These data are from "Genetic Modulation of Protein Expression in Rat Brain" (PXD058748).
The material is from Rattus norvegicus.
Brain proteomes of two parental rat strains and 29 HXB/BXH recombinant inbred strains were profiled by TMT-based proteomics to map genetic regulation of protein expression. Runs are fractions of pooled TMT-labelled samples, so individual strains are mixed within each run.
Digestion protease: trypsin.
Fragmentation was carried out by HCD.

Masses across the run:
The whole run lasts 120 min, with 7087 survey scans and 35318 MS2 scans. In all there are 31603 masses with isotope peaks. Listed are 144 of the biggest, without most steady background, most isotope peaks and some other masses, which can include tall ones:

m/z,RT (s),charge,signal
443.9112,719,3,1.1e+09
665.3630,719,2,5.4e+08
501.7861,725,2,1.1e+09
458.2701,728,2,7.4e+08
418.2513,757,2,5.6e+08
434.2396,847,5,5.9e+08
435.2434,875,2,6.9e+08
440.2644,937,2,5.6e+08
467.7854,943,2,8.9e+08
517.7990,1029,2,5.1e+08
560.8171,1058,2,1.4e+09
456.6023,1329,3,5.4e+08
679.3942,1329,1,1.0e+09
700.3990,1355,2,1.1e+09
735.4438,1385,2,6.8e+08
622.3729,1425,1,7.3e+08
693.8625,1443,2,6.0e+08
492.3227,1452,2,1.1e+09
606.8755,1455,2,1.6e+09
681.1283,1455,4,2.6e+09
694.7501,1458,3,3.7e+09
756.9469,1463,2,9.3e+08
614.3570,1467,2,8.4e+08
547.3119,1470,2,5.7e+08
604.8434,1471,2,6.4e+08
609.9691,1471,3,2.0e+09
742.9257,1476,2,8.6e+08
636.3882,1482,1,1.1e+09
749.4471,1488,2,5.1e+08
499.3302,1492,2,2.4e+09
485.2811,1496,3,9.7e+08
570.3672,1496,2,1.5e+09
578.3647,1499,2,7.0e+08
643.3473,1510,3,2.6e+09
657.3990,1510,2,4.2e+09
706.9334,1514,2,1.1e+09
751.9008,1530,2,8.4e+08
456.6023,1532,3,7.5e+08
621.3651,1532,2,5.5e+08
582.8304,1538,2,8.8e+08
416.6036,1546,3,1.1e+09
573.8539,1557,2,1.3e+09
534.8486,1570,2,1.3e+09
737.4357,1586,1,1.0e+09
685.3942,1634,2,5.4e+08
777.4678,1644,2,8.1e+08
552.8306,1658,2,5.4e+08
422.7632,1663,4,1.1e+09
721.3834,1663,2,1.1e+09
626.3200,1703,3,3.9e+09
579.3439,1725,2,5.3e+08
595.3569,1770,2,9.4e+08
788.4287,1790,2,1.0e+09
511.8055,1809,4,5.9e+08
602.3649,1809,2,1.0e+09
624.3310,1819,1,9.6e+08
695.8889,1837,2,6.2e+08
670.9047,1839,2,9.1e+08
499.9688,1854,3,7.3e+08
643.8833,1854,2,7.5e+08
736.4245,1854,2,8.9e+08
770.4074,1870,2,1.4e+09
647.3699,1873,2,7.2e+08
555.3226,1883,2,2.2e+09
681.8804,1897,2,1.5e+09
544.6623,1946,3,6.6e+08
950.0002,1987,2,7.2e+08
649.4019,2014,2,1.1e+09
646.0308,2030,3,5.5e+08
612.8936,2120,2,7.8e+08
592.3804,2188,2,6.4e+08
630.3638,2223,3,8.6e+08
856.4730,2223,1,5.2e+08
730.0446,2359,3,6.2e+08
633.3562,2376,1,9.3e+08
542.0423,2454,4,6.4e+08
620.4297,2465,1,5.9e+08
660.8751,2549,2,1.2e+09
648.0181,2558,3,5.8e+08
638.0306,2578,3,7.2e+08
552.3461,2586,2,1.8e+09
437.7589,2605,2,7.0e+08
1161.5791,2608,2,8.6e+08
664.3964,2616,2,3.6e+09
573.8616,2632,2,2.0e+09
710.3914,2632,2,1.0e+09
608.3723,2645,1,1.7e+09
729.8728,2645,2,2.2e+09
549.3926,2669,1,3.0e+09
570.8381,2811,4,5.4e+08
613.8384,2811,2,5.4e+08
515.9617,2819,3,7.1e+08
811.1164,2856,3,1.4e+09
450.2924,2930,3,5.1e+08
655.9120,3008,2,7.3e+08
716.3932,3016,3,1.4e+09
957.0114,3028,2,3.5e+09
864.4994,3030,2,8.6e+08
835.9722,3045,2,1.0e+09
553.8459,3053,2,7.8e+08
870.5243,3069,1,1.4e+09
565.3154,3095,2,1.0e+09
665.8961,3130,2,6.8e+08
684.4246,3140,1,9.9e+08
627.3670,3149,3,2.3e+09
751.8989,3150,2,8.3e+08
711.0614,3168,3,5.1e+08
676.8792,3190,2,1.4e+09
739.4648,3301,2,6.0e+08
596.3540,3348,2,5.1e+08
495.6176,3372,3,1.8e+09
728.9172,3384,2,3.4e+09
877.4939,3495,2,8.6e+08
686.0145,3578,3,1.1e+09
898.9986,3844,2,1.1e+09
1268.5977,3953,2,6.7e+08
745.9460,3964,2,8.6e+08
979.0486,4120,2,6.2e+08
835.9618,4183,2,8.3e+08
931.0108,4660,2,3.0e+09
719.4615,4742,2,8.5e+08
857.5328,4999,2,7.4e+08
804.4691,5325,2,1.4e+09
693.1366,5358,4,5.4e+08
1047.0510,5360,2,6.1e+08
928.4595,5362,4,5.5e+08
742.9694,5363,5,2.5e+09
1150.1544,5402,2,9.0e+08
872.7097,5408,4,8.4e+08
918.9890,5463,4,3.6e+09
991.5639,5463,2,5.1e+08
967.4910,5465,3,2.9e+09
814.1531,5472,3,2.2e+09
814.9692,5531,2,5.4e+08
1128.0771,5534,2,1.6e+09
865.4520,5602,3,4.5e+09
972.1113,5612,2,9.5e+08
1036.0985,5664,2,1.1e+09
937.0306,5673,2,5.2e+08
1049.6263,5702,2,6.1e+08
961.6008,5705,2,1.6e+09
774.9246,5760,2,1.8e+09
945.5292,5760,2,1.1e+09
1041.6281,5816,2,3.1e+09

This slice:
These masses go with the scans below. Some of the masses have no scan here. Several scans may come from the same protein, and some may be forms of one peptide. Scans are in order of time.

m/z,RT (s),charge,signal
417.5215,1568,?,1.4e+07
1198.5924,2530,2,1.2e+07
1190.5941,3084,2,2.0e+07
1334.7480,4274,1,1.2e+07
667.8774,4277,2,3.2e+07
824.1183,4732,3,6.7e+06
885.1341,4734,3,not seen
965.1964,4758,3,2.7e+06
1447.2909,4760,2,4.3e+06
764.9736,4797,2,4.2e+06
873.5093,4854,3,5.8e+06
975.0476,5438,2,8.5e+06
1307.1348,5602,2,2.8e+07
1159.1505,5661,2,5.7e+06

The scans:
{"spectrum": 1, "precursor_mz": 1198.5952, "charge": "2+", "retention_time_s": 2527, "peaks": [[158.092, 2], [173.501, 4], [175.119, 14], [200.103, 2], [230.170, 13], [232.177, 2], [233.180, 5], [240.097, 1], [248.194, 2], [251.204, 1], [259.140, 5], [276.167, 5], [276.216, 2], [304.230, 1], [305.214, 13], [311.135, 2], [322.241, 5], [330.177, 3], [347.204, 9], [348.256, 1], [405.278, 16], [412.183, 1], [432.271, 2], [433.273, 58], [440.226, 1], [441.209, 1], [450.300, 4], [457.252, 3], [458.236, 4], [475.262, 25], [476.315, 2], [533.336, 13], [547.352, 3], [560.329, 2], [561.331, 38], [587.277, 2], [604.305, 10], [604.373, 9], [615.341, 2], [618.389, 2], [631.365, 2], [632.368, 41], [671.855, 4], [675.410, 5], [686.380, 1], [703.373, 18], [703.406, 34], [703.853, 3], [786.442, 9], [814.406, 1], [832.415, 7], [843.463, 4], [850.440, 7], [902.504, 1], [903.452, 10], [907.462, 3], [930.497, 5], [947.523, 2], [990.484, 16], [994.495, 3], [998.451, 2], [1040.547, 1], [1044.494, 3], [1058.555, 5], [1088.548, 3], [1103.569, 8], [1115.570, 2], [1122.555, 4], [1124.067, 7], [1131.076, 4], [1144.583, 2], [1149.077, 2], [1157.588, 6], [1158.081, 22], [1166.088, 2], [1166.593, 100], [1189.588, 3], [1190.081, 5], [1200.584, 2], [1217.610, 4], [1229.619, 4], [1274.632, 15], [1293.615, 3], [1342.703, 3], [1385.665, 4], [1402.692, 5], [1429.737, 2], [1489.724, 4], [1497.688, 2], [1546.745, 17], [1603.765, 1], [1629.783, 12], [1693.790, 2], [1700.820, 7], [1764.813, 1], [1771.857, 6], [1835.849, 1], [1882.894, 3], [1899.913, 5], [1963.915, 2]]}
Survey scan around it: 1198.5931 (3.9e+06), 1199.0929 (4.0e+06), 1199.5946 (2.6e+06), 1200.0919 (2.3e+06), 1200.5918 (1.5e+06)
Assigned peaks:
1166.59: precursor-64^2
433.27: b1
632.37: b3
561.33: b2
703.41: b4
475.26: y4
703.37: y6
1546.75: y15
405.28: a1
990.48: y9
1274.63: y12
175.12: y1
533.34: a2
305.21: tag ion
1629.78: y16-64
903.45: y8
604.31: y5
786.44: b5-64
347.20: y3
604.37: a3
1103.57: y10
850.44: b5
832.42: y7
1700.82: y17-64
1771.86: y18-64
276.17: y2
675.41: a4
1402.69: y13
930.50: b7-64
259.14: y2-17
1058.56: b8-64
1190.08: precursor-17^2
1899.91: y19-64
1489.72: y14
1217.61: y11
1385.67: y13-17
1229.62: b10-64
843.46: b6-64
458.24: y4-17
1122.56: b8
457.25: y4-18
1293.62: b10
1342.70: b11-64
330.18: y3-17
1189.59: precursor-18^2
907.46: b6
994.50: b7
158.09: y1-17
1200.58: y11-17
587.28: y5-17
200.10: int QA
1963.92: y19
1115.57: b9-64
1429.74: b12-64
615.34: b3-17
686.38: b4-17
814.41: y7-18
1764.81: y17
1835.85: y18
Suggested sequence: (tmtpro)-QQAAM(ox)GSQGNLSAEVEQATR (confidence 99%)
Source protein: V-type proton ATPase subunit G (Atp6v1g2, F7EMR7)

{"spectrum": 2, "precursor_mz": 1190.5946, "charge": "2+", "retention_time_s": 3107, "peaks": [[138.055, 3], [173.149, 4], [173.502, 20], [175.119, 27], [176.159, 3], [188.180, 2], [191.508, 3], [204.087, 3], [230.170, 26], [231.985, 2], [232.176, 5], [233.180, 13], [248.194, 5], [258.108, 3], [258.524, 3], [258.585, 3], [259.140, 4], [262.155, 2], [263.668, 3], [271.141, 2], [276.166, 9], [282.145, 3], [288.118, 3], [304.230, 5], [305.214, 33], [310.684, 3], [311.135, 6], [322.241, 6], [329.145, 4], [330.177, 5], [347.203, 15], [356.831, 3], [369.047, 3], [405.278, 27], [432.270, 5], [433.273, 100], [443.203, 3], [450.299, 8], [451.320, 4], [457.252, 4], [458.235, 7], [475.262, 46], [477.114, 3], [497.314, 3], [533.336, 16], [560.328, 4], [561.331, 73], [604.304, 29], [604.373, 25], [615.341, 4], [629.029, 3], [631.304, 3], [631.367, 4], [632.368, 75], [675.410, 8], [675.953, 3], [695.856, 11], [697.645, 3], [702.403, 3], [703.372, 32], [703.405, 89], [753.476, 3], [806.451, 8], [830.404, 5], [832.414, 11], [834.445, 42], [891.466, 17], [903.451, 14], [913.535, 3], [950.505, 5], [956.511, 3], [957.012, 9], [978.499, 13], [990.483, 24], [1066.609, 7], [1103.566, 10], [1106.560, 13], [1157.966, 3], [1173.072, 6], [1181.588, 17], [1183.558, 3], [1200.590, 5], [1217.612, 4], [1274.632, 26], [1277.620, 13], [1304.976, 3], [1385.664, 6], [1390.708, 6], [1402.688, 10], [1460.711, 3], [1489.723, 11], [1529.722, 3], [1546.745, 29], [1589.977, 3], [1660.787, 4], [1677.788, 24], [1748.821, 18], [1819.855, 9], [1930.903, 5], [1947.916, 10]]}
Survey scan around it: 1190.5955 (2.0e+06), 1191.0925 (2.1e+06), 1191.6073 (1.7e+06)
Compared with scan 1, this peptide measures about 16.00 Da lighter. Recurring here: that scan's y8, y9, y10, y11, y12, y13, y14 and y15. Shifted by that mass: that scan's b5 to 834.45, b6 to 891.47, b7 to 978.50, b8 to 1106.56, b10 to 1277.62.
Assigned peaks:
433.27: b1
703.41: b4
632.37: b3
561.33: b2
475.26: y4
834.45: b5
305.21: tag ion
703.37: y6
1546.75: y15
604.30: y5
175.12: y1
405.28: a1
1274.63: y12
604.37: a3
990.48: y9
1748.82: y17
1181.59: precursor-18^2
891.47: b6
533.34: a2
347.20: y3
903.45: y8
1106.56: b8
1277.62: b10
978.50: b7
832.41: y7
1489.72: y14
1402.69: y13
1947.92: y19
1103.57: y10
1819.86: y18
276.17: y2
806.45: a5
675.41: a4
458.24: y4-17
1390.71: b11
1385.66: y13-17
311.14: int EQA-18
1930.90: y19-17
950.51: a7
1200.59: y11-17
330.18: y3-17
259.14: y2-17
329.15: int EQA
1660.79: b14-17
615.34: b3-17
1217.61: y11
457.25: y4-18
1529.72: y15-17
288.12: int SAE
1460.71: b12-17
258.11: int EQ
271.14: int QAA
Suggested sequence: (tmtpro)-QQAAMGSQGNLSAEVEQATR (confidence 99%)
Source protein: V-type proton ATPase subunit G (Atp6v1g2, F7EMR7)

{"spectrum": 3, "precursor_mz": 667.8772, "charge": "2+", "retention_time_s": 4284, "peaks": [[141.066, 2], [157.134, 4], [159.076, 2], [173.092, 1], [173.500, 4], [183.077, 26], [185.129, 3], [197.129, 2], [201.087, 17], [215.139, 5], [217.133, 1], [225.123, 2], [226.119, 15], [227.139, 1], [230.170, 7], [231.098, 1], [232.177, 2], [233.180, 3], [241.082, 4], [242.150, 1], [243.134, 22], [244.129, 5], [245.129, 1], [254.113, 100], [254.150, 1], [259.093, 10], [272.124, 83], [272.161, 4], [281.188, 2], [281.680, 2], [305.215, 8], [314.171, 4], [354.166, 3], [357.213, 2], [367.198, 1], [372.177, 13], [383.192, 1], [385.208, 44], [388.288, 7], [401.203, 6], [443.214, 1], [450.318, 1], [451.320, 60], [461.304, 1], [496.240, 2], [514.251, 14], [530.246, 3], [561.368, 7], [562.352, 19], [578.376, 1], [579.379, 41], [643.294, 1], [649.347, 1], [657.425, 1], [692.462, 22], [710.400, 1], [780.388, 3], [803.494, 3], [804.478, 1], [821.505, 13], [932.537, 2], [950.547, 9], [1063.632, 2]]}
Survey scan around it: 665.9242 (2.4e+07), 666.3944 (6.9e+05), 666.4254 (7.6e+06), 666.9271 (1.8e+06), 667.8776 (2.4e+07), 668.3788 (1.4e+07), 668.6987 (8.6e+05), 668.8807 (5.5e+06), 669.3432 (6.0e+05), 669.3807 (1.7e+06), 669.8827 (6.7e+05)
Assigned peaks:
254.11: b3-18
272.12: b3
451.32: y1
385.21: b4
579.38: y2
183.08: b2-18
692.46: y3
243.13: int LE
562.35: y2-17
201.09: b2
514.25: b5
372.18: int LEE
821.51: y4
259.09: int EE
950.55: y5
305.22: tag ion
561.37: y2-18
401.20: int SALE
244.13: a3
215.14: int LE-28
272.16: int SAL
157.13: int AL-28
241.08: int EE-18
314.17: int ALE
185.13: int AL
803.49: y4-18
354.17: int LEE-18
932.54: y5-18
159.08: int SA
141.07: int SA-18
1063.63: y6
496.24: b5-18
225.12: int LE-18
357.21: a4
231.10: int EE-28
443.21: int ALEE
367.20: b4-18
804.48: y4-17
242.15: int LQ
173.09: a2
643.29: b6
254.15: int SAL-18
Suggested sequence: (ac)-ASALEELQK(tmtpro) (confidence 99%)
Source protein: Calcyclin-binding protein (Cacybp, Q6AYK6)

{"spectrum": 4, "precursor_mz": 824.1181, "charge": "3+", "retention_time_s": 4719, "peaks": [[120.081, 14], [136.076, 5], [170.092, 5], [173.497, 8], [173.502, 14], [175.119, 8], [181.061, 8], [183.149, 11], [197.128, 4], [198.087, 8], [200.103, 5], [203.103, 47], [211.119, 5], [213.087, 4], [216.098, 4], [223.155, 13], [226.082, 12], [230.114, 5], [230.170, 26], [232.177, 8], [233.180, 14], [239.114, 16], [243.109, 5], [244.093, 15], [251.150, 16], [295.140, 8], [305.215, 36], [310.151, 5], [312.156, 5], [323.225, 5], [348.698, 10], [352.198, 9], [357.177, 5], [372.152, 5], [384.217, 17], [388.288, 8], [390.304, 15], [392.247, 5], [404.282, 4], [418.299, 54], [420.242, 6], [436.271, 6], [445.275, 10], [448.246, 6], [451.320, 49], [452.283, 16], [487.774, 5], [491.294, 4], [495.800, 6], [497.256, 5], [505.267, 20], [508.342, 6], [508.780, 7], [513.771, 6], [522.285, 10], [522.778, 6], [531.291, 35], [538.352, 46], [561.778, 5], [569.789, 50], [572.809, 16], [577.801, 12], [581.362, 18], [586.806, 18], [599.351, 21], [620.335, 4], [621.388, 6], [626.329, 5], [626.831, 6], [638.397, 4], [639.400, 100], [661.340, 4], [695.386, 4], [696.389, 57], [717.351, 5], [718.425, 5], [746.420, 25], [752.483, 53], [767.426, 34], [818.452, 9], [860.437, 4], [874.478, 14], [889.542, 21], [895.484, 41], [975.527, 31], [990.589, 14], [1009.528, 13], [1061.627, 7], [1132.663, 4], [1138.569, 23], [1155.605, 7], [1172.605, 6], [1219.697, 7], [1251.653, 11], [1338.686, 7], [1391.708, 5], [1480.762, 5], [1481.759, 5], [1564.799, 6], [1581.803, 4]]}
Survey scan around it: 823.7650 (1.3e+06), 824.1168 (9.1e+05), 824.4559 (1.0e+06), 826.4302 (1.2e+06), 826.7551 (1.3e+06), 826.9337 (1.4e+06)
Assigned peaks:
639.40: y3
696.39: b3
418.30: b1
752.48: y4
451.32: y1
538.35: y2
895.48: b5
305.22: tag ion
767.43: b4
1138.57: b7
889.54: y5
581.36: b2
239.11: int TH
251.15: int HL
390.30: a1
244.09: int NE
990.59: y6
1009.53: b6
223.16: int HL-28
226.08: int NE-18
1251.65: b8
445.28: y5^2
352.20: int THL
1219.70: y9
1061.63: y7
1338.69: b9
621.39: y3-18
436.27: y5-18^2
495.80: y6^2
211.12: int TH-28
1391.71: b10-18
310.15: int ATH
372.15: int QNE
136.08: Y immonium
357.18: int NEL
200.10: int AQ
1481.76: b11 13C
243.11: int QN
230.11: int SAA
1480.76: b11
216.10: int NE-28
1581.80: b12
1132.66: y8
Suggested sequence: (tmtpro)-IYDAQNELSAATHLTSK(tmtpro) (confidence 99%)
Source protein: Adaptor protein, phosphotyrosine interacting with PH domain and leucine zipper 1 (Appl1, A0ABK0M7T7)

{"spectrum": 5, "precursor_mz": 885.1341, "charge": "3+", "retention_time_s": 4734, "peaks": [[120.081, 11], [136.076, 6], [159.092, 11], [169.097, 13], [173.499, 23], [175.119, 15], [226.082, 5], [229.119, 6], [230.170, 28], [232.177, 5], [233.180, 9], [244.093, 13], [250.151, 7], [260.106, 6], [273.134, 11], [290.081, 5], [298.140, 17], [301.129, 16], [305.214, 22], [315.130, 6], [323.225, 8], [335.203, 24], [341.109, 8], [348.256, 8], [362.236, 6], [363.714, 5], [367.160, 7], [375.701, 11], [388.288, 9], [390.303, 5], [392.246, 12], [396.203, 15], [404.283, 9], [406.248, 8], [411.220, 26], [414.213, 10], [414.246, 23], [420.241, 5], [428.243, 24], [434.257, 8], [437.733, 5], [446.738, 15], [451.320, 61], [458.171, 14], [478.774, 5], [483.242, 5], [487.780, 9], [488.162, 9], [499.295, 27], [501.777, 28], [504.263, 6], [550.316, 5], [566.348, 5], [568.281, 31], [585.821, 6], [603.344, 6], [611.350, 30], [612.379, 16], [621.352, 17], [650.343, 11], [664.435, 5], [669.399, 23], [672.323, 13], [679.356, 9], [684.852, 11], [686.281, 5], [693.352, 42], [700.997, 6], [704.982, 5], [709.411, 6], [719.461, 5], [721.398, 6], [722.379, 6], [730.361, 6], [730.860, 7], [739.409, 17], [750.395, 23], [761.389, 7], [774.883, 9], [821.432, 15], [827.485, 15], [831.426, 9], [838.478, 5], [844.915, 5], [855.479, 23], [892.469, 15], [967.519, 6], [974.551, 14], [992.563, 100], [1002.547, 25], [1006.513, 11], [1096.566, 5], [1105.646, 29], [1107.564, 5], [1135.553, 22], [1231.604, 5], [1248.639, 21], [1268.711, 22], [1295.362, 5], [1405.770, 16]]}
Assigned peaks:
992.56: y10
693.35: b11^2
1105.65: y11
750.40: b5
1135.55: b9
305.21: tag ion
1268.71: y12
1248.64: b10
621.35: b4
1405.77: y13
175.12: y1
821.43: b6
892.47: b7
974.55: y10-18
392.25: b1
1006.51: b8
414.21: int IHY
831.43: b13^2
487.78: y10-18^2
774.88: b12^2
709.41: y7
136.08: Y immonium
603.34: b4-18
315.13: int ANE
483.24: y5
550.32: b3
1107.56: a9
1231.60: b10-17
Suggested sequence: (tmtpro)-SASAEAANEIHYIPSVLIGGHGR (confidence 99%)
Source protein: RCG46046 (Astn1, A6ID38)

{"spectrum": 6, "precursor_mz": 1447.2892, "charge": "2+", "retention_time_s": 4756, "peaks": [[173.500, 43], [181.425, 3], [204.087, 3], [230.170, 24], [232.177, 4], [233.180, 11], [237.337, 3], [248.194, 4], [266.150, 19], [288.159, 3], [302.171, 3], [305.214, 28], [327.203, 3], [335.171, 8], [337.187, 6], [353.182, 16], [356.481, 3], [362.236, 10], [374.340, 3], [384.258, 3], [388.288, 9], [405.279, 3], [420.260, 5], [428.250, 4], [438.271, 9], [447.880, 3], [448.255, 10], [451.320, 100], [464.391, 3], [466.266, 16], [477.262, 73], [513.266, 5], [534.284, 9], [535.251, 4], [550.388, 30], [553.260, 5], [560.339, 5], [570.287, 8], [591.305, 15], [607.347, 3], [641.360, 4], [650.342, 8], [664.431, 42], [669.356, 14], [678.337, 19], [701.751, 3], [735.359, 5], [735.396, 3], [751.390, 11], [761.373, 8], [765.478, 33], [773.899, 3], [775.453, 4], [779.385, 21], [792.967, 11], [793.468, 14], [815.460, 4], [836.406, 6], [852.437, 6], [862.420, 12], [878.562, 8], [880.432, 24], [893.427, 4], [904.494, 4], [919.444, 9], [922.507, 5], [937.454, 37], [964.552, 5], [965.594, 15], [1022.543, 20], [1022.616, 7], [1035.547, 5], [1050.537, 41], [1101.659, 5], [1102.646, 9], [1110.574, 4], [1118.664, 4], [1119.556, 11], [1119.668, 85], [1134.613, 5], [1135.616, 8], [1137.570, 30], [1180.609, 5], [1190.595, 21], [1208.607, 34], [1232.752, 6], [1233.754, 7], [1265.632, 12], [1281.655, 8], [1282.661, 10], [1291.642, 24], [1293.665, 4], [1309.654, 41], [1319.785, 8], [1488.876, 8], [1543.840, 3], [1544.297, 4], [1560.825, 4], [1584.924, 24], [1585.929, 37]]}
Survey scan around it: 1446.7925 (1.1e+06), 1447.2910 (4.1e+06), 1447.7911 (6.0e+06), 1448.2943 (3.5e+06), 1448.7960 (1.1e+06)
Assigned peaks:
451.32: y1
1119.67: y8
477.26: b2
664.43: y3
1309.65: b12
1050.54: b9
1585.93: y13 13C
937.45: b8
1208.61: b11
765.48: y4
550.39: y2
1137.57: b10
305.21: tag ion
1291.64: b12-18
880.43: b7
1584.92: y13
779.39: b6
1190.60: b11-18
1022.54: a9
678.34: b5
266.15: int PPA
466.27: int PPASL
353.18: int PPAS
965.59: y6
591.31: b4
793.47: y13^2 13C
862.42: b7-18
1119.56: b10-18
792.97: y13^2
751.39: a6
362.24: b1
1282.66: a12 13C
1102.65: y8-17
534.28: b3
919.44: b8-18
570.29: int PGSLTN
1281.66: a12
761.37: b6-18
650.34: a5
878.56: y5
1319.79: y10
1233.75: y9 13C
1022.62: y7
852.44: a7
1232.75: y9
1180.61: a11
1101.66: y8-18
428.25: int LTNV
302.17: int SLT
Suggested sequence: (tmtpro)-GDGGSTTGLSATPPASLPGSLTNVK(tmtpro) (confidence 99%)
Source protein: non-specific serine/threonine protein kinase (Braf, A0A8I6AFV6)

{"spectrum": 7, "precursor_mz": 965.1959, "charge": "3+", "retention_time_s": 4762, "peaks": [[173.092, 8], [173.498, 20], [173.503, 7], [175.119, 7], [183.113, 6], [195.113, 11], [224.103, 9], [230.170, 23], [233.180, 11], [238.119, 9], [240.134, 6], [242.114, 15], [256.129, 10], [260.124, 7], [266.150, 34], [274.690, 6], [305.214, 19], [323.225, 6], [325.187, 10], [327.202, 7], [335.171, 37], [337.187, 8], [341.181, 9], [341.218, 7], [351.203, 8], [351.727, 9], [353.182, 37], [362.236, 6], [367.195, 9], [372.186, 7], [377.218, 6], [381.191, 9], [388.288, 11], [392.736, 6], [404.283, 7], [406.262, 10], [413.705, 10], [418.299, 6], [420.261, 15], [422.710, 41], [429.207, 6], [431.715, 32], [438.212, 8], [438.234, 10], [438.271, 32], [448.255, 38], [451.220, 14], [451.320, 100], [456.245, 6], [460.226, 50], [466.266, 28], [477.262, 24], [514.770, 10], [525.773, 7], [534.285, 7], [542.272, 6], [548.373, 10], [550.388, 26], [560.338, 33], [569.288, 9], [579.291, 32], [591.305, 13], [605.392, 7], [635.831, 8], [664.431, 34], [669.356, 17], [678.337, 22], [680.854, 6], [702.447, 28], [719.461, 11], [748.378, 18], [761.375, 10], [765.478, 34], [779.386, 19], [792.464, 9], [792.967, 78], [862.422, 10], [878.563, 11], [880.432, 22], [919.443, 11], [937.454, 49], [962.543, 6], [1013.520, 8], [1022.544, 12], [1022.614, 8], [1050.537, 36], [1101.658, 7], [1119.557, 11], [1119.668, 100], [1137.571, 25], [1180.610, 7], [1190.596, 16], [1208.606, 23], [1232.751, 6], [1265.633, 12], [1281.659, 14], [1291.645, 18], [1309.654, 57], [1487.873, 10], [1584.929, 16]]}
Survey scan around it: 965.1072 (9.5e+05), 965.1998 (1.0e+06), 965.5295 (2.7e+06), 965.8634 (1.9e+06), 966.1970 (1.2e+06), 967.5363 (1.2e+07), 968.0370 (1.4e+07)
The same neutral mass as scan 6, at another charge and at about the same time. Shared peaks include that scan's y3, y4, y5, y7, y8, y9, y13 and y13^2.
Assigned peaks:
1119.67: y8
451.32: y1
792.97: y13^2
1309.65: b12
937.45: b8
353.18: int PPAS
1050.54: b9
765.48: y4
664.43: y3
266.15: int PPA
560.34: y8^2
466.27: int PPASL
550.39: y2
1137.57: b10
477.26: b2
1208.61: b11
880.43: b7
678.34: b5
305.21: tag ion
779.39: b6
1291.65: b12-18
1190.60: b11-18
1584.93: y13
242.11: int PGS
1281.66: a12
591.31: b4
1022.54: a9
919.44: b8-18
878.56: y5
195.11: int PP
1119.56: b10-18
862.42: b7-18
761.38: b6-18
1487.87: y12
256.13: int PAS
367.20: int ATPP
224.10: int PGS-18
238.12: int PAS-18
173.09: int AT
1022.61: y7
534.29: b3
1180.61: a11
1101.66: y8-18
260.12: int TTG
1232.75: y9
456.25: int PGSLT
362.24: b1
Suggested sequence: (tmtpro)-GDGGSTTGLSATPPASLPGSLTNVK(tmtpro) (confidence 99%)
Source protein: non-specific serine/threonine protein kinase (Braf, A0A8I6AFV6)

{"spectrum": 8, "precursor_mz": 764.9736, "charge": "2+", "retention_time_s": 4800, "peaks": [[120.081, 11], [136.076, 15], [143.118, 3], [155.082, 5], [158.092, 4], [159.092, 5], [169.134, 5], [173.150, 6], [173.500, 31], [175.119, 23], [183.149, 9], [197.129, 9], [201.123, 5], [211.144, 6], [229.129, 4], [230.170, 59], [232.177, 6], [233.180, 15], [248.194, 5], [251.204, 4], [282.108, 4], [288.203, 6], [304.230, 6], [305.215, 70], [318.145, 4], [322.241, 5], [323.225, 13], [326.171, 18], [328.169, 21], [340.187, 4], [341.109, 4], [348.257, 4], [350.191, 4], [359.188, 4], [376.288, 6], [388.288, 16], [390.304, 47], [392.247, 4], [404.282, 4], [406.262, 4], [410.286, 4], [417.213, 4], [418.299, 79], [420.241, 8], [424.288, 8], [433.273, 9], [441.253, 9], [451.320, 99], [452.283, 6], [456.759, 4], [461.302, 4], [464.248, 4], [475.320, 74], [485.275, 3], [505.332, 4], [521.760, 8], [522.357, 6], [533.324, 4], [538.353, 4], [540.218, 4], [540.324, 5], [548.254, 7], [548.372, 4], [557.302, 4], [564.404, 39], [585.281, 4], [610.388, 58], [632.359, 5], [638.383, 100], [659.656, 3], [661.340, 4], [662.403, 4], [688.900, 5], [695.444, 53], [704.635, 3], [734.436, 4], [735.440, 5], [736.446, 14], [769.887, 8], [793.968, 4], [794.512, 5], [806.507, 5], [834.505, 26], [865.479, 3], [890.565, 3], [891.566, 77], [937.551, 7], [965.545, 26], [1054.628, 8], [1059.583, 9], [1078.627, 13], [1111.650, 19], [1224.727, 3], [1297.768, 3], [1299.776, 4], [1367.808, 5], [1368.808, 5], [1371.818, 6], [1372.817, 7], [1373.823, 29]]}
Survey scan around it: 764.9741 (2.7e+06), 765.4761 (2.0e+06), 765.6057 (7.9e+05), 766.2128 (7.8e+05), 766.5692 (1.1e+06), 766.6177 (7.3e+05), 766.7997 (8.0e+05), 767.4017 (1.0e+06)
Assigned peaks:
638.38: b3
451.32: y1
418.30: b1
891.57: y5
475.32: b2
305.22: tag ion
610.39: a3
695.44: y3
390.30: a1
564.40: y2
834.51: b5
965.55: b6
328.17: int PVM
1111.65: y7
136.08: Y immonium
1078.63: b7
197.13: int PV
441.25: int PVMI
1054.63: y6
937.55: a6
806.51: a5
169.13: int PV-28
735.44: b4
794.51: y4
417.21: int GYPV
318.15: int GYP
Suggested sequence: (tmtpro)-IGYPVMIK(tmtpro) (confidence 99%)
Source protein: Methylcrotonoyl-CoA carboxylase subunit alpha, mitochondrial (Mccc1, Q5I0C3) (or a close relative)

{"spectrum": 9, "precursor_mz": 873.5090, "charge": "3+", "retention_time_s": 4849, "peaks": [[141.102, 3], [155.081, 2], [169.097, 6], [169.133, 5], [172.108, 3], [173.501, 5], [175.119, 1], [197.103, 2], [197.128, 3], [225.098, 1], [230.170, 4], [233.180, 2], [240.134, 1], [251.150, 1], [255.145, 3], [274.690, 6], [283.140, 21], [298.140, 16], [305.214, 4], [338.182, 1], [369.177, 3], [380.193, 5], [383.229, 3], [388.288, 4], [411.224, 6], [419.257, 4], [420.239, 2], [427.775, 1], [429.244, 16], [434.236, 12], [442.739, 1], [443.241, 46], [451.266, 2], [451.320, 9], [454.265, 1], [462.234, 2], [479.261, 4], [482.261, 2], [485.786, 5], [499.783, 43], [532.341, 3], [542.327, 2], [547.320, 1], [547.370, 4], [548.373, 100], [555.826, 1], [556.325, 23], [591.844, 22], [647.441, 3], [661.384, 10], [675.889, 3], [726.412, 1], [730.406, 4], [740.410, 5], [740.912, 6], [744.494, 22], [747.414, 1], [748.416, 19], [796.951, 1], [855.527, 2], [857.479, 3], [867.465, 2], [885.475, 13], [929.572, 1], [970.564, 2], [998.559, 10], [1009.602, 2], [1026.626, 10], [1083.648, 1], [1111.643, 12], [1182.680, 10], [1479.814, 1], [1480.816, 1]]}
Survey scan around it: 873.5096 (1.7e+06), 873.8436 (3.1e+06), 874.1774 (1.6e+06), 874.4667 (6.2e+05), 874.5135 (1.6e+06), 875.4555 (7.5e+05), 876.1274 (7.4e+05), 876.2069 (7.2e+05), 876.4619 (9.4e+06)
Assigned peaks:
548.37: y2
443.24: b5^2
499.78: b6^2
556.33: b7^2
744.49: y4
591.84: b8^2
283.14: int PGQ
748.42: b4
298.14: int PAE
885.48: b5
434.24: b5-18^2
1111.64: b7
1182.68: b8
661.38: b3
1026.63: y7
998.56: b6
451.32: y1
411.22: int PAEI
169.10: int AP
740.91: b11^2 13C
274.69: y2^2
380.19: int PGQP
740.41: b11^2
169.13: int PV-28
730.41: b4-18
479.26: int PGQPV
305.21: tag ion
419.26: b1
197.13: int PV
369.18: int APAE
532.34: b2
647.44: y3
141.10: int AP-28
857.48: a5
675.89: b10^2
451.27: int SHLL
867.47: b5-18
155.08: int PG
855.53: y5-17
970.56: y16-18^2
197.10: int SH-28
1009.60: y7-17
929.57: y6
1480.82: b11 13C
251.15: int HL
1479.81: b11
240.13: int APA
225.10: int SH
338.18: int SHL
796.95: b12^2
1083.65: a7
547.32: b7-18^2
Suggested sequence: (tmtpro)-NLESHLLAPAEIPGQPVPK(tmtpro) (confidence 99%)
Source protein: Eukaryotic translation initiation factor 4E nuclear import factor 1 (Eif4enif1, A0A8I6A9M0)

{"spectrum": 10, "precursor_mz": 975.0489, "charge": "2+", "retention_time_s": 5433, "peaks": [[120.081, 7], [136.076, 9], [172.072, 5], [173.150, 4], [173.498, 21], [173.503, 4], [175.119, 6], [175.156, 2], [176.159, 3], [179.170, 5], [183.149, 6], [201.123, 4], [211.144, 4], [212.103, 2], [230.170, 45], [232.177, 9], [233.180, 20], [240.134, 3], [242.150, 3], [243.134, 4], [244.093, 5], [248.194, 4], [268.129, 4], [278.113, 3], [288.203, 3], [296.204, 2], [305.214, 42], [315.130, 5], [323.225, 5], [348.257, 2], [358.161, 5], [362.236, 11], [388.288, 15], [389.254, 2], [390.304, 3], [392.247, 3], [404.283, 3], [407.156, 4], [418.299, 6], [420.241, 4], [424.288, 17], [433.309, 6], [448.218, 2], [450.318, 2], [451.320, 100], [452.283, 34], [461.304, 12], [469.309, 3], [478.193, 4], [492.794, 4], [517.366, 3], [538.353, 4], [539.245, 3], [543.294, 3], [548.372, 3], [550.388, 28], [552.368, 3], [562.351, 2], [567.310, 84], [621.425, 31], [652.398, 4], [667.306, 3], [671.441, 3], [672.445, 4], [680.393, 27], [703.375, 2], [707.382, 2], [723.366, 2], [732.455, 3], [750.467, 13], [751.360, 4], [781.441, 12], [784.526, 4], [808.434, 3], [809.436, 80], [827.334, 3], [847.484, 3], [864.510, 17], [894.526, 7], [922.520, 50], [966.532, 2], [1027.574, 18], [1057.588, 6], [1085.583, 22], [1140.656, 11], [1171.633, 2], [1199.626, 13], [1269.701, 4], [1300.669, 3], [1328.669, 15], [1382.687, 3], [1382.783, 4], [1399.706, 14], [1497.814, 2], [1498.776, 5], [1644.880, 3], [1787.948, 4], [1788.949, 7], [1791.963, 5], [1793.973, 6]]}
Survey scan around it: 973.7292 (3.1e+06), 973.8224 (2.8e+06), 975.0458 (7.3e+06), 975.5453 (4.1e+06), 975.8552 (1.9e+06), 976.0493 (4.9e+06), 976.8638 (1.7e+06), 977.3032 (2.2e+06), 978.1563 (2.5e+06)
Assigned peaks:
451.32: y1
567.31: b2
809.44: b4
922.52: b5
305.21: tag ion
452.28: b1
621.43: y3
550.39: y2
680.39: b3
1085.58: b6
1027.57: y6
864.51: y5
424.29: a1
1328.67: b8
1399.71: b9
750.47: y4
1199.63: b7
781.44: a4
1140.66: y7
136.08: Y immonium
120.08: F immonium
894.53: a5
1057.59: a6
433.31: y1-18
1498.78: b10
315.13: int NEA
358.16: int DLE
244.09: int NE
1382.78: y9
243.13: int LE
407.16: int YNE
652.40: a3
1269.70: y8
478.19: int YNEA
1300.67: a8
1382.69: b9-17
278.11: int YN
732.46: y4-18
847.48: y5-17
966.53: precursor-17^2
1497.81: y10
1171.63: a7
Suggested sequence: (tmtpro)-FDLELYNEAVK(tmtpro) (confidence 99%)
Source protein: Replication protein A3 (Rpa3, D4A845)

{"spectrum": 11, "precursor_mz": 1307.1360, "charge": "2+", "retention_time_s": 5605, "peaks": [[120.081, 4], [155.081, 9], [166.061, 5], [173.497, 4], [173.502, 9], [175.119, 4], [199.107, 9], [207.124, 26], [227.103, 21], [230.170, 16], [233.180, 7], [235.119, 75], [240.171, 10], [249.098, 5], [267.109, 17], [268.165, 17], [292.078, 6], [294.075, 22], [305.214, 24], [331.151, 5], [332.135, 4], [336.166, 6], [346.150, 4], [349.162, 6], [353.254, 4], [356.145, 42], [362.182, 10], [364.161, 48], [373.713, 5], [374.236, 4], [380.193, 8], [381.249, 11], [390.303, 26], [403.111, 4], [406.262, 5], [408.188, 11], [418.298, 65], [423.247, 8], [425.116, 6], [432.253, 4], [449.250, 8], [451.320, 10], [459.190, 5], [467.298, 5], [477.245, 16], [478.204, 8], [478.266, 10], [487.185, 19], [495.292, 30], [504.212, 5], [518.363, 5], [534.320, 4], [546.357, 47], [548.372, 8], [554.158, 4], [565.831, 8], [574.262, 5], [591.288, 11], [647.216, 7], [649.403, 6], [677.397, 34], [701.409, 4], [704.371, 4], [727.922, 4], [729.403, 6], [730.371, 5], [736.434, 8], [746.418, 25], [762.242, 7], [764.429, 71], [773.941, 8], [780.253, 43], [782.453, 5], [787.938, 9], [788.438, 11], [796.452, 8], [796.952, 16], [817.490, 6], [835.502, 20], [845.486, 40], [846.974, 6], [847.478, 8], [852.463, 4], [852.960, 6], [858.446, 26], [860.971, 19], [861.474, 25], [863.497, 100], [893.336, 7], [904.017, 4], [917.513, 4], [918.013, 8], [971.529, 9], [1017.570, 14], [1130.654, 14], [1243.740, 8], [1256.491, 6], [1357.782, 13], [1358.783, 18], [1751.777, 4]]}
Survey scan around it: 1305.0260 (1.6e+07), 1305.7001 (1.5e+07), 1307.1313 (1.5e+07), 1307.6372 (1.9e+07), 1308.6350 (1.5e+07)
Assigned peaks:
863.50: b5
235.12: int PH
764.43: b4
418.30: b1
364.16: int PHE
546.36: b2
780.25: y6
356.15: int PEE
845.49: b5-18
677.40: b3
495.29: int PGILN
390.30: a1
207.12: int PH-28
746.42: b4-18
861.47: b13^2 13C
305.21: tag ion
294.08: y2
227.10: int PE
835.50: a5
487.19: int PEEM
860.97: b13^2
1358.78: b10 13C
267.11: int HE
268.17: int PGI
477.25: int PHEI
1130.65: b8
1017.57: b7
1357.78: b10
788.44: b12-17^2 13C
381.25: int PGIL
362.18: int HEI-18
155.08: int PG
787.94: b12-17^2
199.11: int PE-28
1243.74: b9
918.01: b14^2 13C
796.45: b12^2
478.20: int NPHE
380.19: int HEI
736.43: a4
762.24: y6-18
893.34: y7
647.22: int PEEMC(cam)
425.12: y3
292.08: int MC(cam)
1256.49: y10
852.96: b13-17^2 13C
349.16: int NPH
649.40: a3
518.36: a2
249.10: int HE-18
917.51: b14^2
852.46: b13-17^2
554.16: y4
346.15: int PHE-18
Suggested sequence: (tmtpro)-LQMSVPGILNPHEIPEEMC(cam)D (confidence 99%)
Source protein: Exportin-1 (Xpo1, Q80U96)

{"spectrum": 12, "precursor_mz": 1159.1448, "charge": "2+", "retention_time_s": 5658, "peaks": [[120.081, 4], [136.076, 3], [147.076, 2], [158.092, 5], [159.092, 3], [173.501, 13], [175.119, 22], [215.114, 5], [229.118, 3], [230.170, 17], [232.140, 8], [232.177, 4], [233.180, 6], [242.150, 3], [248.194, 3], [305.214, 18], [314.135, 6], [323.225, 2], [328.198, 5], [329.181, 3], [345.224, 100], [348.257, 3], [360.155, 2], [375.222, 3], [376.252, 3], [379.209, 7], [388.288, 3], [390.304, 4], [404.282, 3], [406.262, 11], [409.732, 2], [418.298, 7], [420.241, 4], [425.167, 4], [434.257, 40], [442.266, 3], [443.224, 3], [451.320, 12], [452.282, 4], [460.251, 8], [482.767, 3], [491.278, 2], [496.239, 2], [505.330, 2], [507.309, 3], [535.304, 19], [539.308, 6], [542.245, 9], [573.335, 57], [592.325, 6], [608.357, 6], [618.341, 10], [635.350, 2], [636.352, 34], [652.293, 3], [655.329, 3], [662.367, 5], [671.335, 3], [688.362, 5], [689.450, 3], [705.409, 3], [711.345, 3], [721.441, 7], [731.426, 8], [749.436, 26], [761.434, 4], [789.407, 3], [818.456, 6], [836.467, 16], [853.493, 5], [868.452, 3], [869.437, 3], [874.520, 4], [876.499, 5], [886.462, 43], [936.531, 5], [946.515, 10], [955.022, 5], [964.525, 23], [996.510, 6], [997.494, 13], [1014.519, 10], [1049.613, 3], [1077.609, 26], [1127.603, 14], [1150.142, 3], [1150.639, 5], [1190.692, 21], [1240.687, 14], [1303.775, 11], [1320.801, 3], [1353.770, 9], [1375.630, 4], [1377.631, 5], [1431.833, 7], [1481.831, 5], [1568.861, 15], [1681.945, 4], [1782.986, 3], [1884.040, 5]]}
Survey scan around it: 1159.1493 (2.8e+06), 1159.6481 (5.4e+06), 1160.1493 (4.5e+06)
Assigned peaks:
345.22: y3
573.34: y5
886.46: y8
434.26: b1
636.35: b3
1077.61: b7
749.44: b4
964.53: b6
175.12: y1
1190.69: b8
535.30: b2
305.21: tag ion
836.47: b5
1568.86: y14
1240.69: y11
1127.60: y10
997.49: y9-17
1303.78: b9
406.26: a1
946.52: b6-18
618.34: b3-18
1014.52: y9
542.25: int PTDLD
1353.77: y12
232.14: y2
731.43: b4-18
460.25: y4
721.44: a4
1431.83: b10
996.51: y9-18
608.36: a3
818.46: b5-18
314.14: int PTD
688.36: y6
158.09: y1-17
936.53: a6
1884.04: y17
1150.64: precursor-17^2
215.11: y2-17
1481.83: y13
328.20: y3-17
1681.95: y15
452.28: int LIQP
443.22: y4-17
869.44: y8-17
1049.61: a7
868.45: y8-18
655.33: int PTDLDI
329.18: int ISQ
507.31: a2
242.15: int QL
789.41: y7
1782.99: y16
442.27: int ISQL
229.12: int DL
1150.14: precursor-18^2
671.34: y6-17
Suggested sequence: (tmtpro)-ETTISQLLIQPTDLDIGR (confidence 99%)
Source protein: Kin of IRRE-like protein 1 (Kirrel1, Q6X936)

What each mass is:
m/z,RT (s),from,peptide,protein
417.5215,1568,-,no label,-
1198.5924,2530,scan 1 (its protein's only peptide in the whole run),(tmtpro)-QQAAM(ox)GSQGNLSAEVEQATR,Atp6v1g2 (rests on one peptide)
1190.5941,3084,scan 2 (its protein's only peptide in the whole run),(tmtpro)-QQAAMGSQGNLSAEVEQATR,Atp6v1g2 (rests on one peptide)
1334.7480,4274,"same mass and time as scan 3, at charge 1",(ac)-ASALEELQK(tmtpro),Cacybp
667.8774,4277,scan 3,(ac)-ASALEELQK(tmtpro),Cacybp
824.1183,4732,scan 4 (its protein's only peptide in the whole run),(tmtpro)-IYDAQNELSAATHLTSK(tmtpro),Appl1 (rests on one peptide)
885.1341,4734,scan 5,(tmtpro)-SASAEAANEIHYIPSVLIGGHGR,Astn1
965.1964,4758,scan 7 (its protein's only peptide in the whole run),(tmtpro)-GDGGSTTGLSATPPASLPGSLTNVK(tmtpro),Braf (rests on one peptide)
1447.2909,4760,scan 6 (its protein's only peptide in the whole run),(tmtpro)-GDGGSTTGLSATPPASLPGSLTNVK(tmtpro),Braf (rests on one peptide)
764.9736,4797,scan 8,(tmtpro)-IGYPVMIK(tmtpro),Mccc1 (or a close relative)
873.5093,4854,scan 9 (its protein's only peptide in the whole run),(tmtpro)-NLESHLLAPAEIPGQPVPK(tmtpro),Eif4enif1 (rests on one peptide)
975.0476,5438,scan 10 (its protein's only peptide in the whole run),(tmtpro)-FDLELYNEAVK(tmtpro),Rpa3 (rests on one peptide)
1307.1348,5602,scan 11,(tmtpro)-LQMSVPGILNPHEIPEEMC(cam)D,Xpo1
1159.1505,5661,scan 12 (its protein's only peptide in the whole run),(tmtpro)-ETTISQLLIQPTDLDIGR,Kirrel1 (rests on one peptide)